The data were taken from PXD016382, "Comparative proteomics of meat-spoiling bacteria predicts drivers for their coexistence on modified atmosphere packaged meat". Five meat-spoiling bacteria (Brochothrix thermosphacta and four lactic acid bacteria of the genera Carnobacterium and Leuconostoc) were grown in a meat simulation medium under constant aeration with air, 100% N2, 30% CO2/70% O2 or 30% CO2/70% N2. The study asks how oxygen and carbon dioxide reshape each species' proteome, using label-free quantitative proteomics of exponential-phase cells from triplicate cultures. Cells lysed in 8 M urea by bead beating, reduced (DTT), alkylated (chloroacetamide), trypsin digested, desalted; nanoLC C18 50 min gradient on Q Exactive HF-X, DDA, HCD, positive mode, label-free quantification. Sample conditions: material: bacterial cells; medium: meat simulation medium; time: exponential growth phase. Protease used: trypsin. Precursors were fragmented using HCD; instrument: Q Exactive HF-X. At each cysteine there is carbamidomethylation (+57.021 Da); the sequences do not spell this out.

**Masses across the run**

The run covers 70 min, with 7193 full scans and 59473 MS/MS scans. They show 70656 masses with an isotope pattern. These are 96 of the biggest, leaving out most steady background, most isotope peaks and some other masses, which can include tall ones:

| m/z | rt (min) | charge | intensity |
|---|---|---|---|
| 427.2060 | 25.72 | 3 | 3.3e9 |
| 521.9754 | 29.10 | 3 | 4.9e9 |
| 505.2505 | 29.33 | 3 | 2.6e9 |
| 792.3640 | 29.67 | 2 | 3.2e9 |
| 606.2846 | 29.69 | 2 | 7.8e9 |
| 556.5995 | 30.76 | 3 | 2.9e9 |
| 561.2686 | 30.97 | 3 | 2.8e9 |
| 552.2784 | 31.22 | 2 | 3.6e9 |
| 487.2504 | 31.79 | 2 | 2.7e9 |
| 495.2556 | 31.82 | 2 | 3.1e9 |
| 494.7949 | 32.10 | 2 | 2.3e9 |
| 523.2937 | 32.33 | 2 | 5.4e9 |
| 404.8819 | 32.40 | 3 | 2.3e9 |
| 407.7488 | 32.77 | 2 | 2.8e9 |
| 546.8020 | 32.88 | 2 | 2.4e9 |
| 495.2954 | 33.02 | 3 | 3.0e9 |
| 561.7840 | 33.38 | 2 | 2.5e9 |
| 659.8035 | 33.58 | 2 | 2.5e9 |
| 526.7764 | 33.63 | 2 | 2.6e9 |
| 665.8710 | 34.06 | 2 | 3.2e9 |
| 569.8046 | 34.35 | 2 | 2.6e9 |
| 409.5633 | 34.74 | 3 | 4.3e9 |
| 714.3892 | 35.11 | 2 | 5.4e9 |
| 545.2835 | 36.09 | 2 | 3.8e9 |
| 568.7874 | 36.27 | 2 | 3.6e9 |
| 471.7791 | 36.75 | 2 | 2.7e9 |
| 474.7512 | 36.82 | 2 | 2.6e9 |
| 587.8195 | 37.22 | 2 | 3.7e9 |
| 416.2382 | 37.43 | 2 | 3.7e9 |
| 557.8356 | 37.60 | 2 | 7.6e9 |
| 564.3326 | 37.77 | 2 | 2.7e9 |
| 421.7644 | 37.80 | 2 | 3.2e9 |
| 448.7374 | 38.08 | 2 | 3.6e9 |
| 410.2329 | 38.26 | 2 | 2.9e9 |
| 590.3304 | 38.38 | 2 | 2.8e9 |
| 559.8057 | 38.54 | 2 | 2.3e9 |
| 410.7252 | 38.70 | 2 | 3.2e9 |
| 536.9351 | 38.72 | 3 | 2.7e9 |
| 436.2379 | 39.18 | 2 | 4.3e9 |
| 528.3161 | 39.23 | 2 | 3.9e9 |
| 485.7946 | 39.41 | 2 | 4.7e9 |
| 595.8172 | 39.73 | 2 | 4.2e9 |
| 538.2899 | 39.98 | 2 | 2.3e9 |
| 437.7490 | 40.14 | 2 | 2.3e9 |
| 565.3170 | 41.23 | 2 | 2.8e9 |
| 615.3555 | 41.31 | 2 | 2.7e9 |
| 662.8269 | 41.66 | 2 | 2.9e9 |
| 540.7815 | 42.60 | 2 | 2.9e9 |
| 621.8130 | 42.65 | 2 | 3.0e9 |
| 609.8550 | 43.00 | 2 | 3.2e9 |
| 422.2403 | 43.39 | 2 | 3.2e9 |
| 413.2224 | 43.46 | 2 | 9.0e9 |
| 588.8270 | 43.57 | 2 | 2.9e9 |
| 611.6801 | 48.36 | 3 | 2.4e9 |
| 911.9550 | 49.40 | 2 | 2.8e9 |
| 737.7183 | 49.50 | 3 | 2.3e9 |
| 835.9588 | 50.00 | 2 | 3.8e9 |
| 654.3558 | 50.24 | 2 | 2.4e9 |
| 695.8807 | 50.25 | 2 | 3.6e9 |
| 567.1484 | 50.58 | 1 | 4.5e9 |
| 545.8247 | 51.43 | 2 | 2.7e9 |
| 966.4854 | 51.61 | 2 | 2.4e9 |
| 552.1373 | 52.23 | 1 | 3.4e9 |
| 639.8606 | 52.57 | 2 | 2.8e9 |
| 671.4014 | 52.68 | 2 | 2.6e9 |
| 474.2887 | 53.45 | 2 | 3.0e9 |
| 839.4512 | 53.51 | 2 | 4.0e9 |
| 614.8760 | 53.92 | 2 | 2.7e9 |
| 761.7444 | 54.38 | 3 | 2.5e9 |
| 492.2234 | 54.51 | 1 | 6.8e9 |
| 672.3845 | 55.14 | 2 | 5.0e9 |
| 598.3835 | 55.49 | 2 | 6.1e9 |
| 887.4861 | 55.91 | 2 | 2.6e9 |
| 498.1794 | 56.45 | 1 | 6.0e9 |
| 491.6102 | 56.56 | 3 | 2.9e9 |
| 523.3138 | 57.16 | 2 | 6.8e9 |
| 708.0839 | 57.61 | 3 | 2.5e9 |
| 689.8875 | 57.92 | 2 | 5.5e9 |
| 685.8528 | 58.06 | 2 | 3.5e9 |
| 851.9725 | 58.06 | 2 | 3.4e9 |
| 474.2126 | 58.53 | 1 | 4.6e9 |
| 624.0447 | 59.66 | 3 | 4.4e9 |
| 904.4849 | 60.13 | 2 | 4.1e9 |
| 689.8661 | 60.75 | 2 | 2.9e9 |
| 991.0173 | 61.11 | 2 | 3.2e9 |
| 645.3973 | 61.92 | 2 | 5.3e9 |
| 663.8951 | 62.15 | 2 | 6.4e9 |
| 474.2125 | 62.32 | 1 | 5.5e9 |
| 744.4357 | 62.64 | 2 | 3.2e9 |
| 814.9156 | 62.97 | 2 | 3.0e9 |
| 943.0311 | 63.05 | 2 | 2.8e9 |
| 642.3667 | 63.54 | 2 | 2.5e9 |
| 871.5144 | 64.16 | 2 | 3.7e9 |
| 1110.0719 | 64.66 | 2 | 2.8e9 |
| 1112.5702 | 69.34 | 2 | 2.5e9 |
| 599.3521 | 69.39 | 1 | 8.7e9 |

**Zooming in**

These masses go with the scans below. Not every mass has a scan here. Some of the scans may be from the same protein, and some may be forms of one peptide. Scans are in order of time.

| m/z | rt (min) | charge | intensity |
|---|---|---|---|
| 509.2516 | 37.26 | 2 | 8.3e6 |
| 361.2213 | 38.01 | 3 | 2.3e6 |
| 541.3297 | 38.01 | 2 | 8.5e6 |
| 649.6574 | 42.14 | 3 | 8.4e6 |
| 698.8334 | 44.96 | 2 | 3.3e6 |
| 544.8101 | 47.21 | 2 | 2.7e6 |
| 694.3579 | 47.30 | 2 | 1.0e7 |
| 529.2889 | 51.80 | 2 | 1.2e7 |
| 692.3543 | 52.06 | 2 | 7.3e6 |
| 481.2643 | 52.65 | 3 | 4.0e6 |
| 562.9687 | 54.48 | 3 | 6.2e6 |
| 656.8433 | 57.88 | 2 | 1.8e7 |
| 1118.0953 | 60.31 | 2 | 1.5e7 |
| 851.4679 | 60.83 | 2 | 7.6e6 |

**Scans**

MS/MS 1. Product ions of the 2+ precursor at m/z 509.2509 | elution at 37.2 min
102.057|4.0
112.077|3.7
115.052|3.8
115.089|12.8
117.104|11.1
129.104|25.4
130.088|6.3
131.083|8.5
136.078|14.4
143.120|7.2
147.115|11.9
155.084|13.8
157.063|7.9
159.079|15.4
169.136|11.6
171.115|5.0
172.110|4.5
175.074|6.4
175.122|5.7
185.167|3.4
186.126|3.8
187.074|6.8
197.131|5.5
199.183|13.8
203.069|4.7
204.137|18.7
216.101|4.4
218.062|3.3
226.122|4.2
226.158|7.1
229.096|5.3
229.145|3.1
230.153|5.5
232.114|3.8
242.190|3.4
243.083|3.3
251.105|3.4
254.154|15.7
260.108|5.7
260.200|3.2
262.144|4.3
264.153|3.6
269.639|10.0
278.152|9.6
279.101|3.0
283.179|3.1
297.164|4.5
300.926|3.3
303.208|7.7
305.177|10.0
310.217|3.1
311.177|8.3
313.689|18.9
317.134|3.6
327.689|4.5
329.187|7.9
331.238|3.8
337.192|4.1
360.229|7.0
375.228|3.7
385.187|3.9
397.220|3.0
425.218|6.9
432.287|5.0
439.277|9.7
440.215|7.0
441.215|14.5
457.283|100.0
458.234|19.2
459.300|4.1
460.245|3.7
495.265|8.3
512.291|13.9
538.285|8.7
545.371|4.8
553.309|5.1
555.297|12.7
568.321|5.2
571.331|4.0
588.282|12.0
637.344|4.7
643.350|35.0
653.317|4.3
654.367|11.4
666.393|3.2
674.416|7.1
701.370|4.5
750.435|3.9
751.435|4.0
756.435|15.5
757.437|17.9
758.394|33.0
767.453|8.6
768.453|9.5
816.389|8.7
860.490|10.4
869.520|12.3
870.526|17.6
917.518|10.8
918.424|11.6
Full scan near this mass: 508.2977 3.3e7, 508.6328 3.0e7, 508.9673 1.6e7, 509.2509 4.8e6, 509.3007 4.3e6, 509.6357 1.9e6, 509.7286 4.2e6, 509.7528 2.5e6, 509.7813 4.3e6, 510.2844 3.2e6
Match: VCGLYSYR [probable, 90%]
From: Heme ABC transporter ATP-binding protein (CKN69_06920, A0A7Z8G5A4)
Ions assigned:
758.39	y6
136.08	Y immonium
588.28	y4
918.42	y7
425.22	y3
175.12	y1
260.11	b2
701.37	y5
232.11	a2
317.13	b3
Probable second peptide in the scan: TGGEELTALK (2+, m/z 509.78): y1 147.12, b2 159.08, b3 216.10, y2 260.20, y3 331.24, y4 432.29, y5 545.37, y6 674.42

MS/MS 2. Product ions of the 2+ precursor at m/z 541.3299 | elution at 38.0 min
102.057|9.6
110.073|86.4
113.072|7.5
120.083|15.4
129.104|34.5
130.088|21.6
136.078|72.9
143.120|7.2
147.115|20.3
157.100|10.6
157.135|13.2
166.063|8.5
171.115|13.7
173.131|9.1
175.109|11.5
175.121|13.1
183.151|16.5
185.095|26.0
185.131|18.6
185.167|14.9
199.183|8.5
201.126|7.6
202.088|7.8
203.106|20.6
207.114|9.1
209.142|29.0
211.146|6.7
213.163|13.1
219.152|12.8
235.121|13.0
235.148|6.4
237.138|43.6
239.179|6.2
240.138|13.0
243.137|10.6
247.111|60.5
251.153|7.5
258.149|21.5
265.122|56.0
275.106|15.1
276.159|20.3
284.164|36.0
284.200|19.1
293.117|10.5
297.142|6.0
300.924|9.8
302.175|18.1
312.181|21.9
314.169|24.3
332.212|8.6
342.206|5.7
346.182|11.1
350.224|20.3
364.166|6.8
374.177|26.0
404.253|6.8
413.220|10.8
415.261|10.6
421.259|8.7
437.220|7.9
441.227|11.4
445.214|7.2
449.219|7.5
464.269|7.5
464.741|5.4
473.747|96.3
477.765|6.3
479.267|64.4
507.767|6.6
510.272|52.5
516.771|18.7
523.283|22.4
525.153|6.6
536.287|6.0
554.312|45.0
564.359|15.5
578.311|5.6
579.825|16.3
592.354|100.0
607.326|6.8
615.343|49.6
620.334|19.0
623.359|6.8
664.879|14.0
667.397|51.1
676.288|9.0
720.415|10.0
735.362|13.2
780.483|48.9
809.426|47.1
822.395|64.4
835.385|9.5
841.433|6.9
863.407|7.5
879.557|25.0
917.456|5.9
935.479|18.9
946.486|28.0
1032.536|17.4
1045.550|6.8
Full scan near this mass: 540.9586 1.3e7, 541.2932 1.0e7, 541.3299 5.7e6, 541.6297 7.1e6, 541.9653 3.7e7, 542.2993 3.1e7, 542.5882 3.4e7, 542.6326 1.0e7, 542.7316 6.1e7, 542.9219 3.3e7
Match: TTVLIIEHR [secure, 99%]
From: Heme ABC transporter ATP-binding protein (CKN69_06920, A0A7Z8G5A4)
Ions assigned:
110.07	H immonium
667.40	y5
780.48	y6
554.31	y4
284.16	b3-H2O
185.10	b2-H2O
879.56	y7
312.18	y2
203.11	b2
302.18	b3
175.12	y1
175.11	a2
441.23	y3
415.26	b4
102.06	E immonium
Probable second peptide in the scan: HVIEIPLSDSEKEK (3+, m/z 541.97): y1 147.12, b2 237.14, y2 276.16, b3 350.22, y3 404.25, b4 479.27, b5 592.35, y5 620.33, y6 735.36, y7 822.40, y8 935.48, y9 1032.54

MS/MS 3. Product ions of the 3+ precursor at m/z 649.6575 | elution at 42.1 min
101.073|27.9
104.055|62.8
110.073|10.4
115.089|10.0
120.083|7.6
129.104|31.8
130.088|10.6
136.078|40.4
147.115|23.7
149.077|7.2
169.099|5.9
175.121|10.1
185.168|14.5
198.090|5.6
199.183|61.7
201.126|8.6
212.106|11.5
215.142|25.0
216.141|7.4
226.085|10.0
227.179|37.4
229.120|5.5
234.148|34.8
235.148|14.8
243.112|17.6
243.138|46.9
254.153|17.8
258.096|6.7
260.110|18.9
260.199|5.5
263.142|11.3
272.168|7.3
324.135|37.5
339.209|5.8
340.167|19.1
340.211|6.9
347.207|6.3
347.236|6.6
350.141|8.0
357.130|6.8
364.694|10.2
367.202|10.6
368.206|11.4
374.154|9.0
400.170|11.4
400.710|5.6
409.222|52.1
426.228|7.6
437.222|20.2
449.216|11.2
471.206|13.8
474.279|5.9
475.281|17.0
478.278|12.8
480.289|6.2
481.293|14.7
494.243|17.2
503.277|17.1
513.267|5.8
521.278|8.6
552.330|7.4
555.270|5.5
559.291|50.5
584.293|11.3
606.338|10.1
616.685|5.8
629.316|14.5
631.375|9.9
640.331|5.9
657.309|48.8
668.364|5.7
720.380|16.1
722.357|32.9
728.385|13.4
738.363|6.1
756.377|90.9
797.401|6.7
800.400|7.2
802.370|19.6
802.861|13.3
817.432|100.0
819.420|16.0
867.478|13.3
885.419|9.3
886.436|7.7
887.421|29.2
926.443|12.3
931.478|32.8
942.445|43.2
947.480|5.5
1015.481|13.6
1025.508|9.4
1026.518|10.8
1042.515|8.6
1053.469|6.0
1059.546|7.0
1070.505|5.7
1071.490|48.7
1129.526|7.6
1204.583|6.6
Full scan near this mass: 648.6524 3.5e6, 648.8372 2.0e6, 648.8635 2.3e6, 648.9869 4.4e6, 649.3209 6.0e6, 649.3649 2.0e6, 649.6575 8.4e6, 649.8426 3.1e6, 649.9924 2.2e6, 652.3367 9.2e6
Match: ADHIGYVMQNPNQMISK with an M+1 precursor [secure, 99%]
From: Heme ABC transporter ATP-binding protein (CKN69_06920, A0A7Z8G5A4)
Ions assigned:
817.43	y7
756.38	b7
104.06	M immonium
409.22	y7 2+
657.31	b6
136.08	Y immonium
324.14	b3
234.15	y2
931.48	y8
129.10	y1-H2O
887.42	b8
101.07	Q immonium
147.12	y1
437.22	b4
340.17	int QNP
260.11	int MQ
243.11	int QN
494.24	b5
720.38	y6
235.15	int YV-CO
629.32	a6
471.21	int MQNP
1015.48	b9
728.39	a7
478.28	y4
212.11	int NP
263.14	int YV
584.29	int PNQMI
130.09	y1-NH3
110.07	H immonium
606.34	y5
374.15	int MQN
201.13	int IS
1042.52	y9-NH3
1129.53	b10
216.14	y2-H2O
800.40	y7-NH3
1059.55	y9
347.24	y3
738.36	b7-H2O
400.71	y7-NH3 2+

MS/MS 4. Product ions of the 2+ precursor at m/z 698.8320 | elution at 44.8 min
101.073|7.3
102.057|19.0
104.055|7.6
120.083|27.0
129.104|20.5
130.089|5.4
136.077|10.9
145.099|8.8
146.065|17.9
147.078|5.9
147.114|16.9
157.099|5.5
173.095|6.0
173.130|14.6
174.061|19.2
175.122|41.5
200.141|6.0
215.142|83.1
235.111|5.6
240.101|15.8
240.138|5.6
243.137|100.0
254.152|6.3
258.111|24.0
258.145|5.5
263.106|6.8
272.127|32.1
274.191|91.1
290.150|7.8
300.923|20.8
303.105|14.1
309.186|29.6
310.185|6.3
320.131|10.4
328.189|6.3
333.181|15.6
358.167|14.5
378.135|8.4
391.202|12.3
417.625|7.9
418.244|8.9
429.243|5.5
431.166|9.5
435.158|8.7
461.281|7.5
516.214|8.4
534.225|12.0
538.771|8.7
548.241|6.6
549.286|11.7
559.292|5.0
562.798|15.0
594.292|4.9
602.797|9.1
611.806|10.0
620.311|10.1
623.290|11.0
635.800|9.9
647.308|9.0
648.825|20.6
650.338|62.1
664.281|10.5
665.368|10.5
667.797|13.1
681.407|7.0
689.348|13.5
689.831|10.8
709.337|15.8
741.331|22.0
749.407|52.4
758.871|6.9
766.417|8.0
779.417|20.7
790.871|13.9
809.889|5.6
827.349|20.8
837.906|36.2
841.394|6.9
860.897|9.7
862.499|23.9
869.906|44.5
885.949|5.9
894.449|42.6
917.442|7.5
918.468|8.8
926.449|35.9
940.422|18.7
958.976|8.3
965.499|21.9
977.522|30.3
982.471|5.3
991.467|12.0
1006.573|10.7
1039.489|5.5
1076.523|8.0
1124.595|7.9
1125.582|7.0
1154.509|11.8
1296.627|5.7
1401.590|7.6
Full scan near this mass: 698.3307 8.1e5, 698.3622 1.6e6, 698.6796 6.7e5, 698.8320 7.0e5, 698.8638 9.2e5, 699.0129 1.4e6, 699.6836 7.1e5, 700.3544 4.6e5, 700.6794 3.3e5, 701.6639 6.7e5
Match: LEDVLYCDVDR [secure, 99%]
From: Heme ABC transporter ATP-binding protein (CKN69_06920, A0A7Z8G5A4)
Ions assigned:
243.14	b2
215.14	a2
175.12	y1
827.35	y6
102.06	E immonium
940.42	y7
358.17	b3
136.08	Y immonium
689.83	parent-H2O 2+
664.28	y5
290.15	y2
328.19	int DVL
1039.49	y8

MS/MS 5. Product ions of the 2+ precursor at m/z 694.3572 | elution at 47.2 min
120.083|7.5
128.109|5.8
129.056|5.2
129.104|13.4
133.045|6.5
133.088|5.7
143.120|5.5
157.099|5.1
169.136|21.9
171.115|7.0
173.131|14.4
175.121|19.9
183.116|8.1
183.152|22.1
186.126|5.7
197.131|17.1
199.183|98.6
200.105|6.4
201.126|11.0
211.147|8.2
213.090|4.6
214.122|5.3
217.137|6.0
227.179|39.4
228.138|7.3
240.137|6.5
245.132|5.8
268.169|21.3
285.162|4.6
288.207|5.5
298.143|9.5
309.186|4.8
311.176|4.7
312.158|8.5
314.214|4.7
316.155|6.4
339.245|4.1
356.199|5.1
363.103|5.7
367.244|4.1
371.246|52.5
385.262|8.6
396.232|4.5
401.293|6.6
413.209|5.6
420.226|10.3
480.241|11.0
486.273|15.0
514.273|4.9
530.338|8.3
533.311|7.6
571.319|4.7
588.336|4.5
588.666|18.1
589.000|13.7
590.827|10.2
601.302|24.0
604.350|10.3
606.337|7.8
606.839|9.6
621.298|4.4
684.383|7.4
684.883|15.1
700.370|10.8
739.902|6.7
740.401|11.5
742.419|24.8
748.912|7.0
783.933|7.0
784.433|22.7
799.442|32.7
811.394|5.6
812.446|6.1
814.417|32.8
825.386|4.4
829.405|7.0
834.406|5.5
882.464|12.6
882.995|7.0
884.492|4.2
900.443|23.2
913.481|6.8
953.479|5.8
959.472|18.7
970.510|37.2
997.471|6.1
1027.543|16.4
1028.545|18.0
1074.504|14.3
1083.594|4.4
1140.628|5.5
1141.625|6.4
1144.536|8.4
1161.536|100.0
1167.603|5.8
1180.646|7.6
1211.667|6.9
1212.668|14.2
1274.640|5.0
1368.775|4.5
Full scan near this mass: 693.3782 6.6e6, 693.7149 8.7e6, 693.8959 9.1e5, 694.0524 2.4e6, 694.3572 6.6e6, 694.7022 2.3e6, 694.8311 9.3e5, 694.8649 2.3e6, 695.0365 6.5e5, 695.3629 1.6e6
Match: IISDCGPDELLR [secure, 99%]
From: Heme ABC transporter ATP-binding protein (CKN69_06920, A0A7Z8G5A4)
Ions assigned:
1161.54	y10
199.18	a2
227.18	b2
799.44	y7
742.42	y6
175.12	y1
959.47	y8
1074.50	y9
480.24	y8 2+
298.14	int ISD-H2O
530.34	y4
401.29	y3
133.05	C(cam) immonium
316.16	int ISD
363.10	int SDC
288.21	y2
314.21	b3
Probable second peptide in the scan: EKEEELAAPIGVNVDDPVR (3+, m/z 694.03): y3 371.25, y4 486.27, y5 601.30, y6 700.37, y7 814.42, b7 829.41, b8 900.44, y8 913.48, y9 970.51, y10 1083.59, b11 1167.60, y11 1180.65

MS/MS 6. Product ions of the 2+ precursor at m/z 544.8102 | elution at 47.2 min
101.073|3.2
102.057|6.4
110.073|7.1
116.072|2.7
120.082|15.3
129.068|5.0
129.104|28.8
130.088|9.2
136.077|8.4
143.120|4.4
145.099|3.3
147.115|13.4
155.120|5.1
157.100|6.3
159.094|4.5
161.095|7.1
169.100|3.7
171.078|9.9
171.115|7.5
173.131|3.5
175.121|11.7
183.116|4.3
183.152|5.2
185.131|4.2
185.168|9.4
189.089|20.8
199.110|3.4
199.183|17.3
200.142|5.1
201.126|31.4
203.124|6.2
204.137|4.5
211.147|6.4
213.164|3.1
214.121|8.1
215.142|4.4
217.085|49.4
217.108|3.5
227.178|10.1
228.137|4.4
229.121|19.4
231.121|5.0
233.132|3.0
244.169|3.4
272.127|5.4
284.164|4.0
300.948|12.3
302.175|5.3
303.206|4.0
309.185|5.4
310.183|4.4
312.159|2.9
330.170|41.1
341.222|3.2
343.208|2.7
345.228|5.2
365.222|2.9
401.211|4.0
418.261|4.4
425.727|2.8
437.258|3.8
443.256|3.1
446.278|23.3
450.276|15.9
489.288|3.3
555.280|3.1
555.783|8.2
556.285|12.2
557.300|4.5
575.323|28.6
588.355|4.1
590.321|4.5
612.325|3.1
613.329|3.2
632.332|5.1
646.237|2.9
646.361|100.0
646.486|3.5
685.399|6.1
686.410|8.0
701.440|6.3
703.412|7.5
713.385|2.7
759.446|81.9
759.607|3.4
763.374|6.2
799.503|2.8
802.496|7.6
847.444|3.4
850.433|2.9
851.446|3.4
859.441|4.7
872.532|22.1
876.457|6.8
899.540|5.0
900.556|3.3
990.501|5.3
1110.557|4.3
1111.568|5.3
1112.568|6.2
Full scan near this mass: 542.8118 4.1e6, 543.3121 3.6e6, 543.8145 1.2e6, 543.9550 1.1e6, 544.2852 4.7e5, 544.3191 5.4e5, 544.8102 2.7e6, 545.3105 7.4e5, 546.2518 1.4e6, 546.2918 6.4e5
Match: TDILAETGIR [secure, 99%]
From: Heme ABC transporter ATP-binding protein (CKN69_06920, A0A7Z8G5A4)
Ions assigned:
646.36	y6
759.45	y7
217.09	b2
330.17	b3
201.13	int DI-CO
575.32	y5
446.28	y4
872.53	y8
189.09	a2
229.12	int DI
199.18	int IL-CO
175.12	y1
227.18	int IL
171.12	int GI
102.06	E immonium
302.18	a3
345.23	y3
143.12	int GI-CO
185.13	int LA
401.21	int ETGI
443.26	b4
312.16	b3-H2O
Probable second peptide in the scan: VNLMNELEK (2+, m/z 545.29): y1 147.12, b2 214.12, y5 632.33, y6 763.37, y7 876.46, y8 990.50

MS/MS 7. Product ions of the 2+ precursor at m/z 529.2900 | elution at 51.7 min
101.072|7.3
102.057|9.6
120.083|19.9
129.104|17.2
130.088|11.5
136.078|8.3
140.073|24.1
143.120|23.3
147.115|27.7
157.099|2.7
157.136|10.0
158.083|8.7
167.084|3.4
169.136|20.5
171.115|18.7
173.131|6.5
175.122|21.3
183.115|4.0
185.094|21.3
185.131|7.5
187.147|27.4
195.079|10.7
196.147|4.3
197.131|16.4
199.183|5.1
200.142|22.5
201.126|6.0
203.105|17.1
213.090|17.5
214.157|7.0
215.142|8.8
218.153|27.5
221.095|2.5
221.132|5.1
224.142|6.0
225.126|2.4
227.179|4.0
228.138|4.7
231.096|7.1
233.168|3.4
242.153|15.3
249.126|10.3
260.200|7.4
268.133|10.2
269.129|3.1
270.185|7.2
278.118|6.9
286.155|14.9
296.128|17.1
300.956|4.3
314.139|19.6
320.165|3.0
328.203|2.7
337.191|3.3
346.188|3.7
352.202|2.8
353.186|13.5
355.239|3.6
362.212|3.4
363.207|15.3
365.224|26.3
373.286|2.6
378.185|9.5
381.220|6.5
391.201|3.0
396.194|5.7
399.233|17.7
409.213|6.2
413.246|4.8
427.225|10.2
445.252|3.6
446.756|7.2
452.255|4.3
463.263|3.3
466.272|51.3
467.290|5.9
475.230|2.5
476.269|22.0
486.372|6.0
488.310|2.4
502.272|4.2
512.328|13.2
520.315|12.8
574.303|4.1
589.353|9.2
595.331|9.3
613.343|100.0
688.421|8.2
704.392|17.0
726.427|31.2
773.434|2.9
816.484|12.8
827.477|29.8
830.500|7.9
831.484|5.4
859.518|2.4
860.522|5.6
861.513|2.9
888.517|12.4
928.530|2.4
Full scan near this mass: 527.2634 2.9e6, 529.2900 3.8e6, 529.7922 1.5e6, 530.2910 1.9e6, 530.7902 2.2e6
Match: ETTLFTFAK [secure, 99%]
From: Heme ABC transporter ATP-binding protein (CKN69_06920, A0A7Z8G5A4)
Ions assigned:
613.34	y5
466.27	y4
726.43	y6
827.48	y7
147.12	y1
218.15	y2
365.22	y3
200.14	y2-H2O
120.08	F immonium
314.14	b3-H2O
213.09	b2-H2O
129.10	y1-H2O
203.11	a2
130.09	y1-NH3
427.23	b4-H2O
102.06	a1
378.19	int FTF-H2O
595.33	y5-H2O
201.13	y2-NH3
396.19	int FTF
362.21	int TLF
463.26	int TTLF
320.17	int TFA
225.13	y4-NH3 2+
928.53	y8
Probable second peptide in the scan: GLALSEDILK (2+, m/z 529.82): b2 171.12, b3 242.15, y2 260.20, b4 355.24, y3 373.29, y6 704.39, y8 888.52

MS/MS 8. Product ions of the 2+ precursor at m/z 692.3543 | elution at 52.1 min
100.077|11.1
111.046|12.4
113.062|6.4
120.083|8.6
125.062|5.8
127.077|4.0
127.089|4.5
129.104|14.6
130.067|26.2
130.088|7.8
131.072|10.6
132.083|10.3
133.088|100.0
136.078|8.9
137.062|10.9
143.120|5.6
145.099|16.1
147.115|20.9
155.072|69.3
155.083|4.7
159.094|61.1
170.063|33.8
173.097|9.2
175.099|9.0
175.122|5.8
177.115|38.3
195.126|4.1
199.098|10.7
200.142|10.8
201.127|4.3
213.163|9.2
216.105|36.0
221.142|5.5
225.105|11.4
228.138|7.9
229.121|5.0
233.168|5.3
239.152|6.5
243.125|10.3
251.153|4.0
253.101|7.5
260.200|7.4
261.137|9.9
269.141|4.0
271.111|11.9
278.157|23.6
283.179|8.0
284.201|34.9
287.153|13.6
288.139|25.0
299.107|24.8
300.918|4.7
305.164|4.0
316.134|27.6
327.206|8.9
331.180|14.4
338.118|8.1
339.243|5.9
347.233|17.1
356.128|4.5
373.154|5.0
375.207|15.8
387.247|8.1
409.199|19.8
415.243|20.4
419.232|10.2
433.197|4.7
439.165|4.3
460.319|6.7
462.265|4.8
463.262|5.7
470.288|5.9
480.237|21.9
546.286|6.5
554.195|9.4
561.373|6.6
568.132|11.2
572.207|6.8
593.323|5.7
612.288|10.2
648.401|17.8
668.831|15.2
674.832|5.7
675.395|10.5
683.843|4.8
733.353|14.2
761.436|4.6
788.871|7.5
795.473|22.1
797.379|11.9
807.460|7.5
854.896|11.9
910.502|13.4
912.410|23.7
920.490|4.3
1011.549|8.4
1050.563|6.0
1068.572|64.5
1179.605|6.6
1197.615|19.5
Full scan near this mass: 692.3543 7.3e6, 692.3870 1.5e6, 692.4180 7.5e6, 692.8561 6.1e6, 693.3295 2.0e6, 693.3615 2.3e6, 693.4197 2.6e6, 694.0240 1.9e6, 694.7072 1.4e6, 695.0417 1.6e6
Match: WEGTDFSTLSIK [secure, 99%]
From: Heme ABC transporter ATP-binding protein (CKN69_06920, A0A7Z8G5A4)
Ions assigned:
1068.57	y10
159.09	W immonium
316.13	b2
288.14	a2
795.47	y7
147.12	y1
1197.62	y11
648.40	y6
347.23	y3
129.10	y1-H2O
910.50	y8
120.08	F immonium
1011.55	y9
130.09	y1-NH3
260.20	y2
460.32	y4
561.37	y5
1179.61	y11-H2O
1050.56	y10-H2O
373.15	b3
683.84	parent-NH3 2+

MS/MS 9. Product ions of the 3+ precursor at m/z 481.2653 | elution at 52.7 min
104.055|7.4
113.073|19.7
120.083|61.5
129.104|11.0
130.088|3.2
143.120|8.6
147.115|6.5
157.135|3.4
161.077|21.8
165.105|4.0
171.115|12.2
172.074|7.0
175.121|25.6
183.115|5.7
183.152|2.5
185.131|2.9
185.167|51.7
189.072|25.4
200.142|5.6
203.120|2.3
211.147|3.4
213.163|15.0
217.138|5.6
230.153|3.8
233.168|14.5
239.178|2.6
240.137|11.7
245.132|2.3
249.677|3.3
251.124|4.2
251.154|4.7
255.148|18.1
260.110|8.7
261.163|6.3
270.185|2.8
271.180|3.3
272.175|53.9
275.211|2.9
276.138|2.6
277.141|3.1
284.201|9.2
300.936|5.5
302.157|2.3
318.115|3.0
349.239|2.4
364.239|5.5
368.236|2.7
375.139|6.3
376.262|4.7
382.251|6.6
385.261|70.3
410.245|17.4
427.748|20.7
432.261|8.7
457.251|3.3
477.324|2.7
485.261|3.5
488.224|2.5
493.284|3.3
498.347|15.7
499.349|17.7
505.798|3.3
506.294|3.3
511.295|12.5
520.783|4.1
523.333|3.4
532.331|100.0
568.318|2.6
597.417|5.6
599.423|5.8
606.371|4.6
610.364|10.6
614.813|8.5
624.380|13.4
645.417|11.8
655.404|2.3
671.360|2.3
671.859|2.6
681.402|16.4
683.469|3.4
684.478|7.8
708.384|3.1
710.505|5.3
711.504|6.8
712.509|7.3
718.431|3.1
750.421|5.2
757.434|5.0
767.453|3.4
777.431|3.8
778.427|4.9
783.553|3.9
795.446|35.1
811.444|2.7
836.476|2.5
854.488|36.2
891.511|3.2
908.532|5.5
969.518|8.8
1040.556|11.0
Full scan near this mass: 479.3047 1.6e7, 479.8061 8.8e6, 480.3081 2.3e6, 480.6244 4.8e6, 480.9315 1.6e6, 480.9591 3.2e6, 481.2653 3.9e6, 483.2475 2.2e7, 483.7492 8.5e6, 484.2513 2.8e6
Match: VLGMADPFSFTKK with an M+1 precursor [secure, 99%]
From: Heme ABC transporter ATP-binding protein (CKN69_06920, A0A7Z8G5A4)
Ions assigned:
120.08	F immonium
185.17	a2
854.49	y7
427.75	y7 2+
213.16	b2
1040.56	y9
129.10	y1-H2O
610.36	y5
969.52	y8
260.11	int GMA
614.81	y11 2+
104.06	M immonium
147.12	y1
375.14	int GMAD
757.43	y6
376.26	y3
520.78	y9 2+
485.26	y8 2+
523.33	y4
130.09	y1-NH3
708.38	int PFSFTK
318.12	int MAD
275.21	y2
270.19	b3
671.86	y12 2+ iso1
836.48	y7-H2O
671.36	y12 2+
302.16	int LGM

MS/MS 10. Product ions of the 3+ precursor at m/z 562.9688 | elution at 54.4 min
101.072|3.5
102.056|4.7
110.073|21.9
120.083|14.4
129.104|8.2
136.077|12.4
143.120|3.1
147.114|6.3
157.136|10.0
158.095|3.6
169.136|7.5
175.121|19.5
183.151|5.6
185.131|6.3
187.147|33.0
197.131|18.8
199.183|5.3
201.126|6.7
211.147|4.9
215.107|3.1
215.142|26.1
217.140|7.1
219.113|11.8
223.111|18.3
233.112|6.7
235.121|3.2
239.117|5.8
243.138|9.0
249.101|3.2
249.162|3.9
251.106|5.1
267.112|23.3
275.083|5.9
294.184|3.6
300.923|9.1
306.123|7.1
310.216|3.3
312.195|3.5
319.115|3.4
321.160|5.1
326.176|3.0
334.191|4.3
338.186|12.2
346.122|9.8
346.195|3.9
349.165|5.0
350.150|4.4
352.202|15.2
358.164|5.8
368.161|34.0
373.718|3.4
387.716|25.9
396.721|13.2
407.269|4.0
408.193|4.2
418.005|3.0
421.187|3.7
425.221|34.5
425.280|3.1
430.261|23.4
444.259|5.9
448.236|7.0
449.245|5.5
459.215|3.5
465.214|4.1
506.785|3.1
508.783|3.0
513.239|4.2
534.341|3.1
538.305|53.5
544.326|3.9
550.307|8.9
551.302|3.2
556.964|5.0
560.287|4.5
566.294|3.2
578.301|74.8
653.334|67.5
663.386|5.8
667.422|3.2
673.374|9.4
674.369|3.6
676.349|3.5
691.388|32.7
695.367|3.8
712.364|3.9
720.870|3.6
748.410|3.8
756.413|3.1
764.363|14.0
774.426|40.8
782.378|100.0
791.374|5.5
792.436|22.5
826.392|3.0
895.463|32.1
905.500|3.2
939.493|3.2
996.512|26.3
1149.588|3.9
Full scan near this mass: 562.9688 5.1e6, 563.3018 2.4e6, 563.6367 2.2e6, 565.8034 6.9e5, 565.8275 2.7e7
Match: HETPLLTLEDLSYR [secure, 99%]
From: Heme ABC transporter ATP-binding protein (CKN69_06920, A0A7Z8G5A4)
Ions assigned:
782.38	y6
578.30	b5
653.33	y5
538.31	y4
774.43	b7-H2O
425.22	y3
368.16	b3
187.15	int LT-CO
691.39	b6
895.46	y7
996.51	y8
215.14	int LT
387.72	b7-H2O 2+
267.11	b2
792.44	b7
110.07	H immonium
175.12	y1
197.13	int LT-H2O
223.11	int SY-CO
764.36	y6-H2O
396.72	b7 2+
136.08	Y immonium
338.19	y2
673.37	b6-H2O
243.14	int LE
550.31	a5
448.24	y7 2+
201.13	int LS
233.11	b4 2+
444.26	b8-H2O 2+
239.12	a2
663.39	a6
358.16	int LED
183.15	int PL-CO
321.16	y2-NH3
251.11	int SY
556.96	parent-H2O 3+
211.15	int PL
102.06	E immonium
560.29	b5-H2O
350.15	b3-H2O
408.19	y3-NH3
465.21	b4
1149.59	b10
346.20	b6 2+
294.18	int TPL-H2O
158.10	y1-NH3
459.22	int TLED
312.20	int TPL
249.10	b2-H2O
566.29	b10-H2O 2+
425.28	int TPLL
508.78	b9-H2O 2+

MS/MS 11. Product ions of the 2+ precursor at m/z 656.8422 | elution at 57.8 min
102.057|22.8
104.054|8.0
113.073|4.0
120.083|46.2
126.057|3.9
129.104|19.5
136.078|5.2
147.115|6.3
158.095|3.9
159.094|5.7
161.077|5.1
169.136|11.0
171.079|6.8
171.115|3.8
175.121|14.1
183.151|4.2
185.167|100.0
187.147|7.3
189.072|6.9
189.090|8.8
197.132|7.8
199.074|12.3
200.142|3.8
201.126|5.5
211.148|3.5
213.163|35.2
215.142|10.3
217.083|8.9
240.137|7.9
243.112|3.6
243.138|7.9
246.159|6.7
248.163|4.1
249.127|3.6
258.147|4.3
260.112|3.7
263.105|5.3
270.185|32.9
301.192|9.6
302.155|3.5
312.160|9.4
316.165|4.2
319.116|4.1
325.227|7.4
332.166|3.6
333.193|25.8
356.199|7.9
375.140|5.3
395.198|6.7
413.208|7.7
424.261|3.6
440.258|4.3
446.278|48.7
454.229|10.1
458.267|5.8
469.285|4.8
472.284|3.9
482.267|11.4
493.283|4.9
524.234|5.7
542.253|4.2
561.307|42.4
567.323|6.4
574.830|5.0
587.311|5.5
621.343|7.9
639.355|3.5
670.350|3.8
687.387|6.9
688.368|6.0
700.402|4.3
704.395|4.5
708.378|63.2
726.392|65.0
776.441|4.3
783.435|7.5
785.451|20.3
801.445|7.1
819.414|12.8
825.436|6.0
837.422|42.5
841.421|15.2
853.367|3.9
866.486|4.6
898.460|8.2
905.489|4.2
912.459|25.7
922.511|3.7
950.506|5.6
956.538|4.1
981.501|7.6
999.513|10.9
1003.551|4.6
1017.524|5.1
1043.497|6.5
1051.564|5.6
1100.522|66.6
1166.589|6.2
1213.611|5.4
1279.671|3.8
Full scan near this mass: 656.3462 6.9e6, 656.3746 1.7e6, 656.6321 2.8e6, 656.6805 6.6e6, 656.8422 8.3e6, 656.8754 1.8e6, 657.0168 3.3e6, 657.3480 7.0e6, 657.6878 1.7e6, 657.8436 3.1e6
Match: VLGMADPFSFTK [secure, 99%]
From: Heme ABC transporter ATP-binding protein (CKN69_06920, A0A7Z8G5A4)
Ions assigned:
185.17	a2
1100.52	y10
726.39	y6
708.38	y6-H2O
120.08	F immonium
213.16	b2
270.19	b3
912.46	y8
129.10	y1-H2O
841.42	y7
482.27	y4
104.05	M immonium
189.07	int GM
1043.50	y9
147.12	y1
1213.61	y11
375.14	int GMAD
161.08	int GM-CO
542.25	y10-NH3 2+
248.16	y2
171.12	int LG
260.11	int GMA
249.13	int FT
332.17	int PFS
302.16	int LGM

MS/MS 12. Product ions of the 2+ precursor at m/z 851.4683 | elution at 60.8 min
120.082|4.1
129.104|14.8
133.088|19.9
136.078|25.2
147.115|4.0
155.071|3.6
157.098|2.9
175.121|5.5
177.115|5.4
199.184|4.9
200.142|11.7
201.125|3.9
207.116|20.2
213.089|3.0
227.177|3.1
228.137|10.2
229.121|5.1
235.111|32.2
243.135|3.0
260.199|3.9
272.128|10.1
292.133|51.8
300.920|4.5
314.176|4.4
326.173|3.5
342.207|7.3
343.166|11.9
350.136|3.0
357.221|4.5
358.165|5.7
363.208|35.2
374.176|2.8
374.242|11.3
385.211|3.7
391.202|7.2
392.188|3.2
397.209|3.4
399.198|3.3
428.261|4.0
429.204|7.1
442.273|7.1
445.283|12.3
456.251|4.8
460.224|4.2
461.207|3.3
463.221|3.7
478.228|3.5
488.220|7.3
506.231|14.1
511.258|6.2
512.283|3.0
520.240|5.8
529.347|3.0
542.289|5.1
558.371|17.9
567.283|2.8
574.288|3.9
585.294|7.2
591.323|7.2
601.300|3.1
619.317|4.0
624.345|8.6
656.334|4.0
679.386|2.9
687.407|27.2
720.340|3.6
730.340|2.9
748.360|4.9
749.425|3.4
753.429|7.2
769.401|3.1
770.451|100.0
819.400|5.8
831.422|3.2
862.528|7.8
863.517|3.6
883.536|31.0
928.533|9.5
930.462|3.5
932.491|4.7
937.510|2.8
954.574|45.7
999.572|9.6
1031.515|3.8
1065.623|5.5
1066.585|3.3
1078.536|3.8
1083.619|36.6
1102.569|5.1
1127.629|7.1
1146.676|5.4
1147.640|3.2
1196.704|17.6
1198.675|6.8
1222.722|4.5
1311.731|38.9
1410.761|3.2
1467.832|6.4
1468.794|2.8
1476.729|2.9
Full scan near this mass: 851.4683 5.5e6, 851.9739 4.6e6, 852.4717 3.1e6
Match: YAGVDLEALPDLANLK [secure, 99%]
From: Heme ABC transporter ATP-binding protein (CKN69_06920, A0A7Z8G5A4)
Ions assigned:
770.45	y7
292.13	b3
954.57	y9
1311.73	y12
1083.62	y10
363.21	a4
235.11	b2
883.54	y8
136.08	Y immonium
207.12	a2
558.37	y5
1196.70	y11
129.10	y1-H2O
506.23	b5
445.28	y4
343.17	int AGVD
200.14	int NL-CO
374.24	y3
228.14	int NL
272.13	int GVD
624.35	int PDLANL
488.22	b5-H2O
391.20	b4
753.43	y7-NH3
591.32	a6
442.27	y8 2+
429.20	int DLEA
1467.83	y14
511.26	int PDLAN
819.40	b8
358.17	int DLE
229.12	int DL
748.36	b7
932.49	b9
357.22	y3-NH3
314.18	int LEA
147.12	y1
619.32	b6
201.13	int DL-CO
260.20	y2
385.21	int GVDL
326.17	int LPD
1066.59	y10-NH3
601.30	b6-H2O
213.09	int PD
243.14	int LE
157.10	int GV

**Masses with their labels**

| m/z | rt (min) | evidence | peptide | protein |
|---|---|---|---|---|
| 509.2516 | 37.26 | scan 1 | VCGLYSYR | Heme ABC transporter ATP-binding protein (A0A7Z8G5A4) |
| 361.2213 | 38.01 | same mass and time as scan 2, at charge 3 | TTVLIIEHR | Heme ABC transporter ATP-binding protein (A0A7Z8G5A4) |
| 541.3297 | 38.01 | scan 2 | TTVLIIEHR | Heme ABC transporter ATP-binding protein (A0A7Z8G5A4) |
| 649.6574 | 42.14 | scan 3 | ADHIGYVMQNPNQMISK with an M+1 precursor | Heme ABC transporter ATP-binding protein (A0A7Z8G5A4) |
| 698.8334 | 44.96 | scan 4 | LEDVLYCDVDR | Heme ABC transporter ATP-binding protein (A0A7Z8G5A4) |
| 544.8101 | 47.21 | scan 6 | TDILAETGIR | Heme ABC transporter ATP-binding protein (A0A7Z8G5A4) |
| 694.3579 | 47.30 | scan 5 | IISDCGPDELLR | Heme ABC transporter ATP-binding protein (A0A7Z8G5A4) |
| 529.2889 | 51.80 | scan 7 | ETTLFTFAK | Heme ABC transporter ATP-binding protein (A0A7Z8G5A4) |
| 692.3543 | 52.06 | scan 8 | WEGTDFSTLSIK | Heme ABC transporter ATP-binding protein (A0A7Z8G5A4) |
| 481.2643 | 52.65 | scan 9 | VLGMADPFSFTKK with an M+1 precursor | Heme ABC transporter ATP-binding protein (A0A7Z8G5A4) |
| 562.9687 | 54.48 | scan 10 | HETPLLTLEDLSYR | Heme ABC transporter ATP-binding protein (A0A7Z8G5A4) |
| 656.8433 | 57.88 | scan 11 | VLGMADPFSFTK | Heme ABC transporter ATP-binding protein (A0A7Z8G5A4) |
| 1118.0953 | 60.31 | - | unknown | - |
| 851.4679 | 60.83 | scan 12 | YAGVDLEALPDLANLK | Heme ABC transporter ATP-binding protein (A0A7Z8G5A4) |

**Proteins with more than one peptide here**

- Scans 1, 2, 3, 4, 5, 6, 7, 8, 9, 10, 11 and 12: 12 peptides of Heme ABC transporter ATP-binding protein (CKN69_06920, A0A7Z8G5A4). These scans cover residues 197-216, 225-246, 256-271, 297-310, 362-373, 376-392, 423-430 and 537-558 of its 569 residues.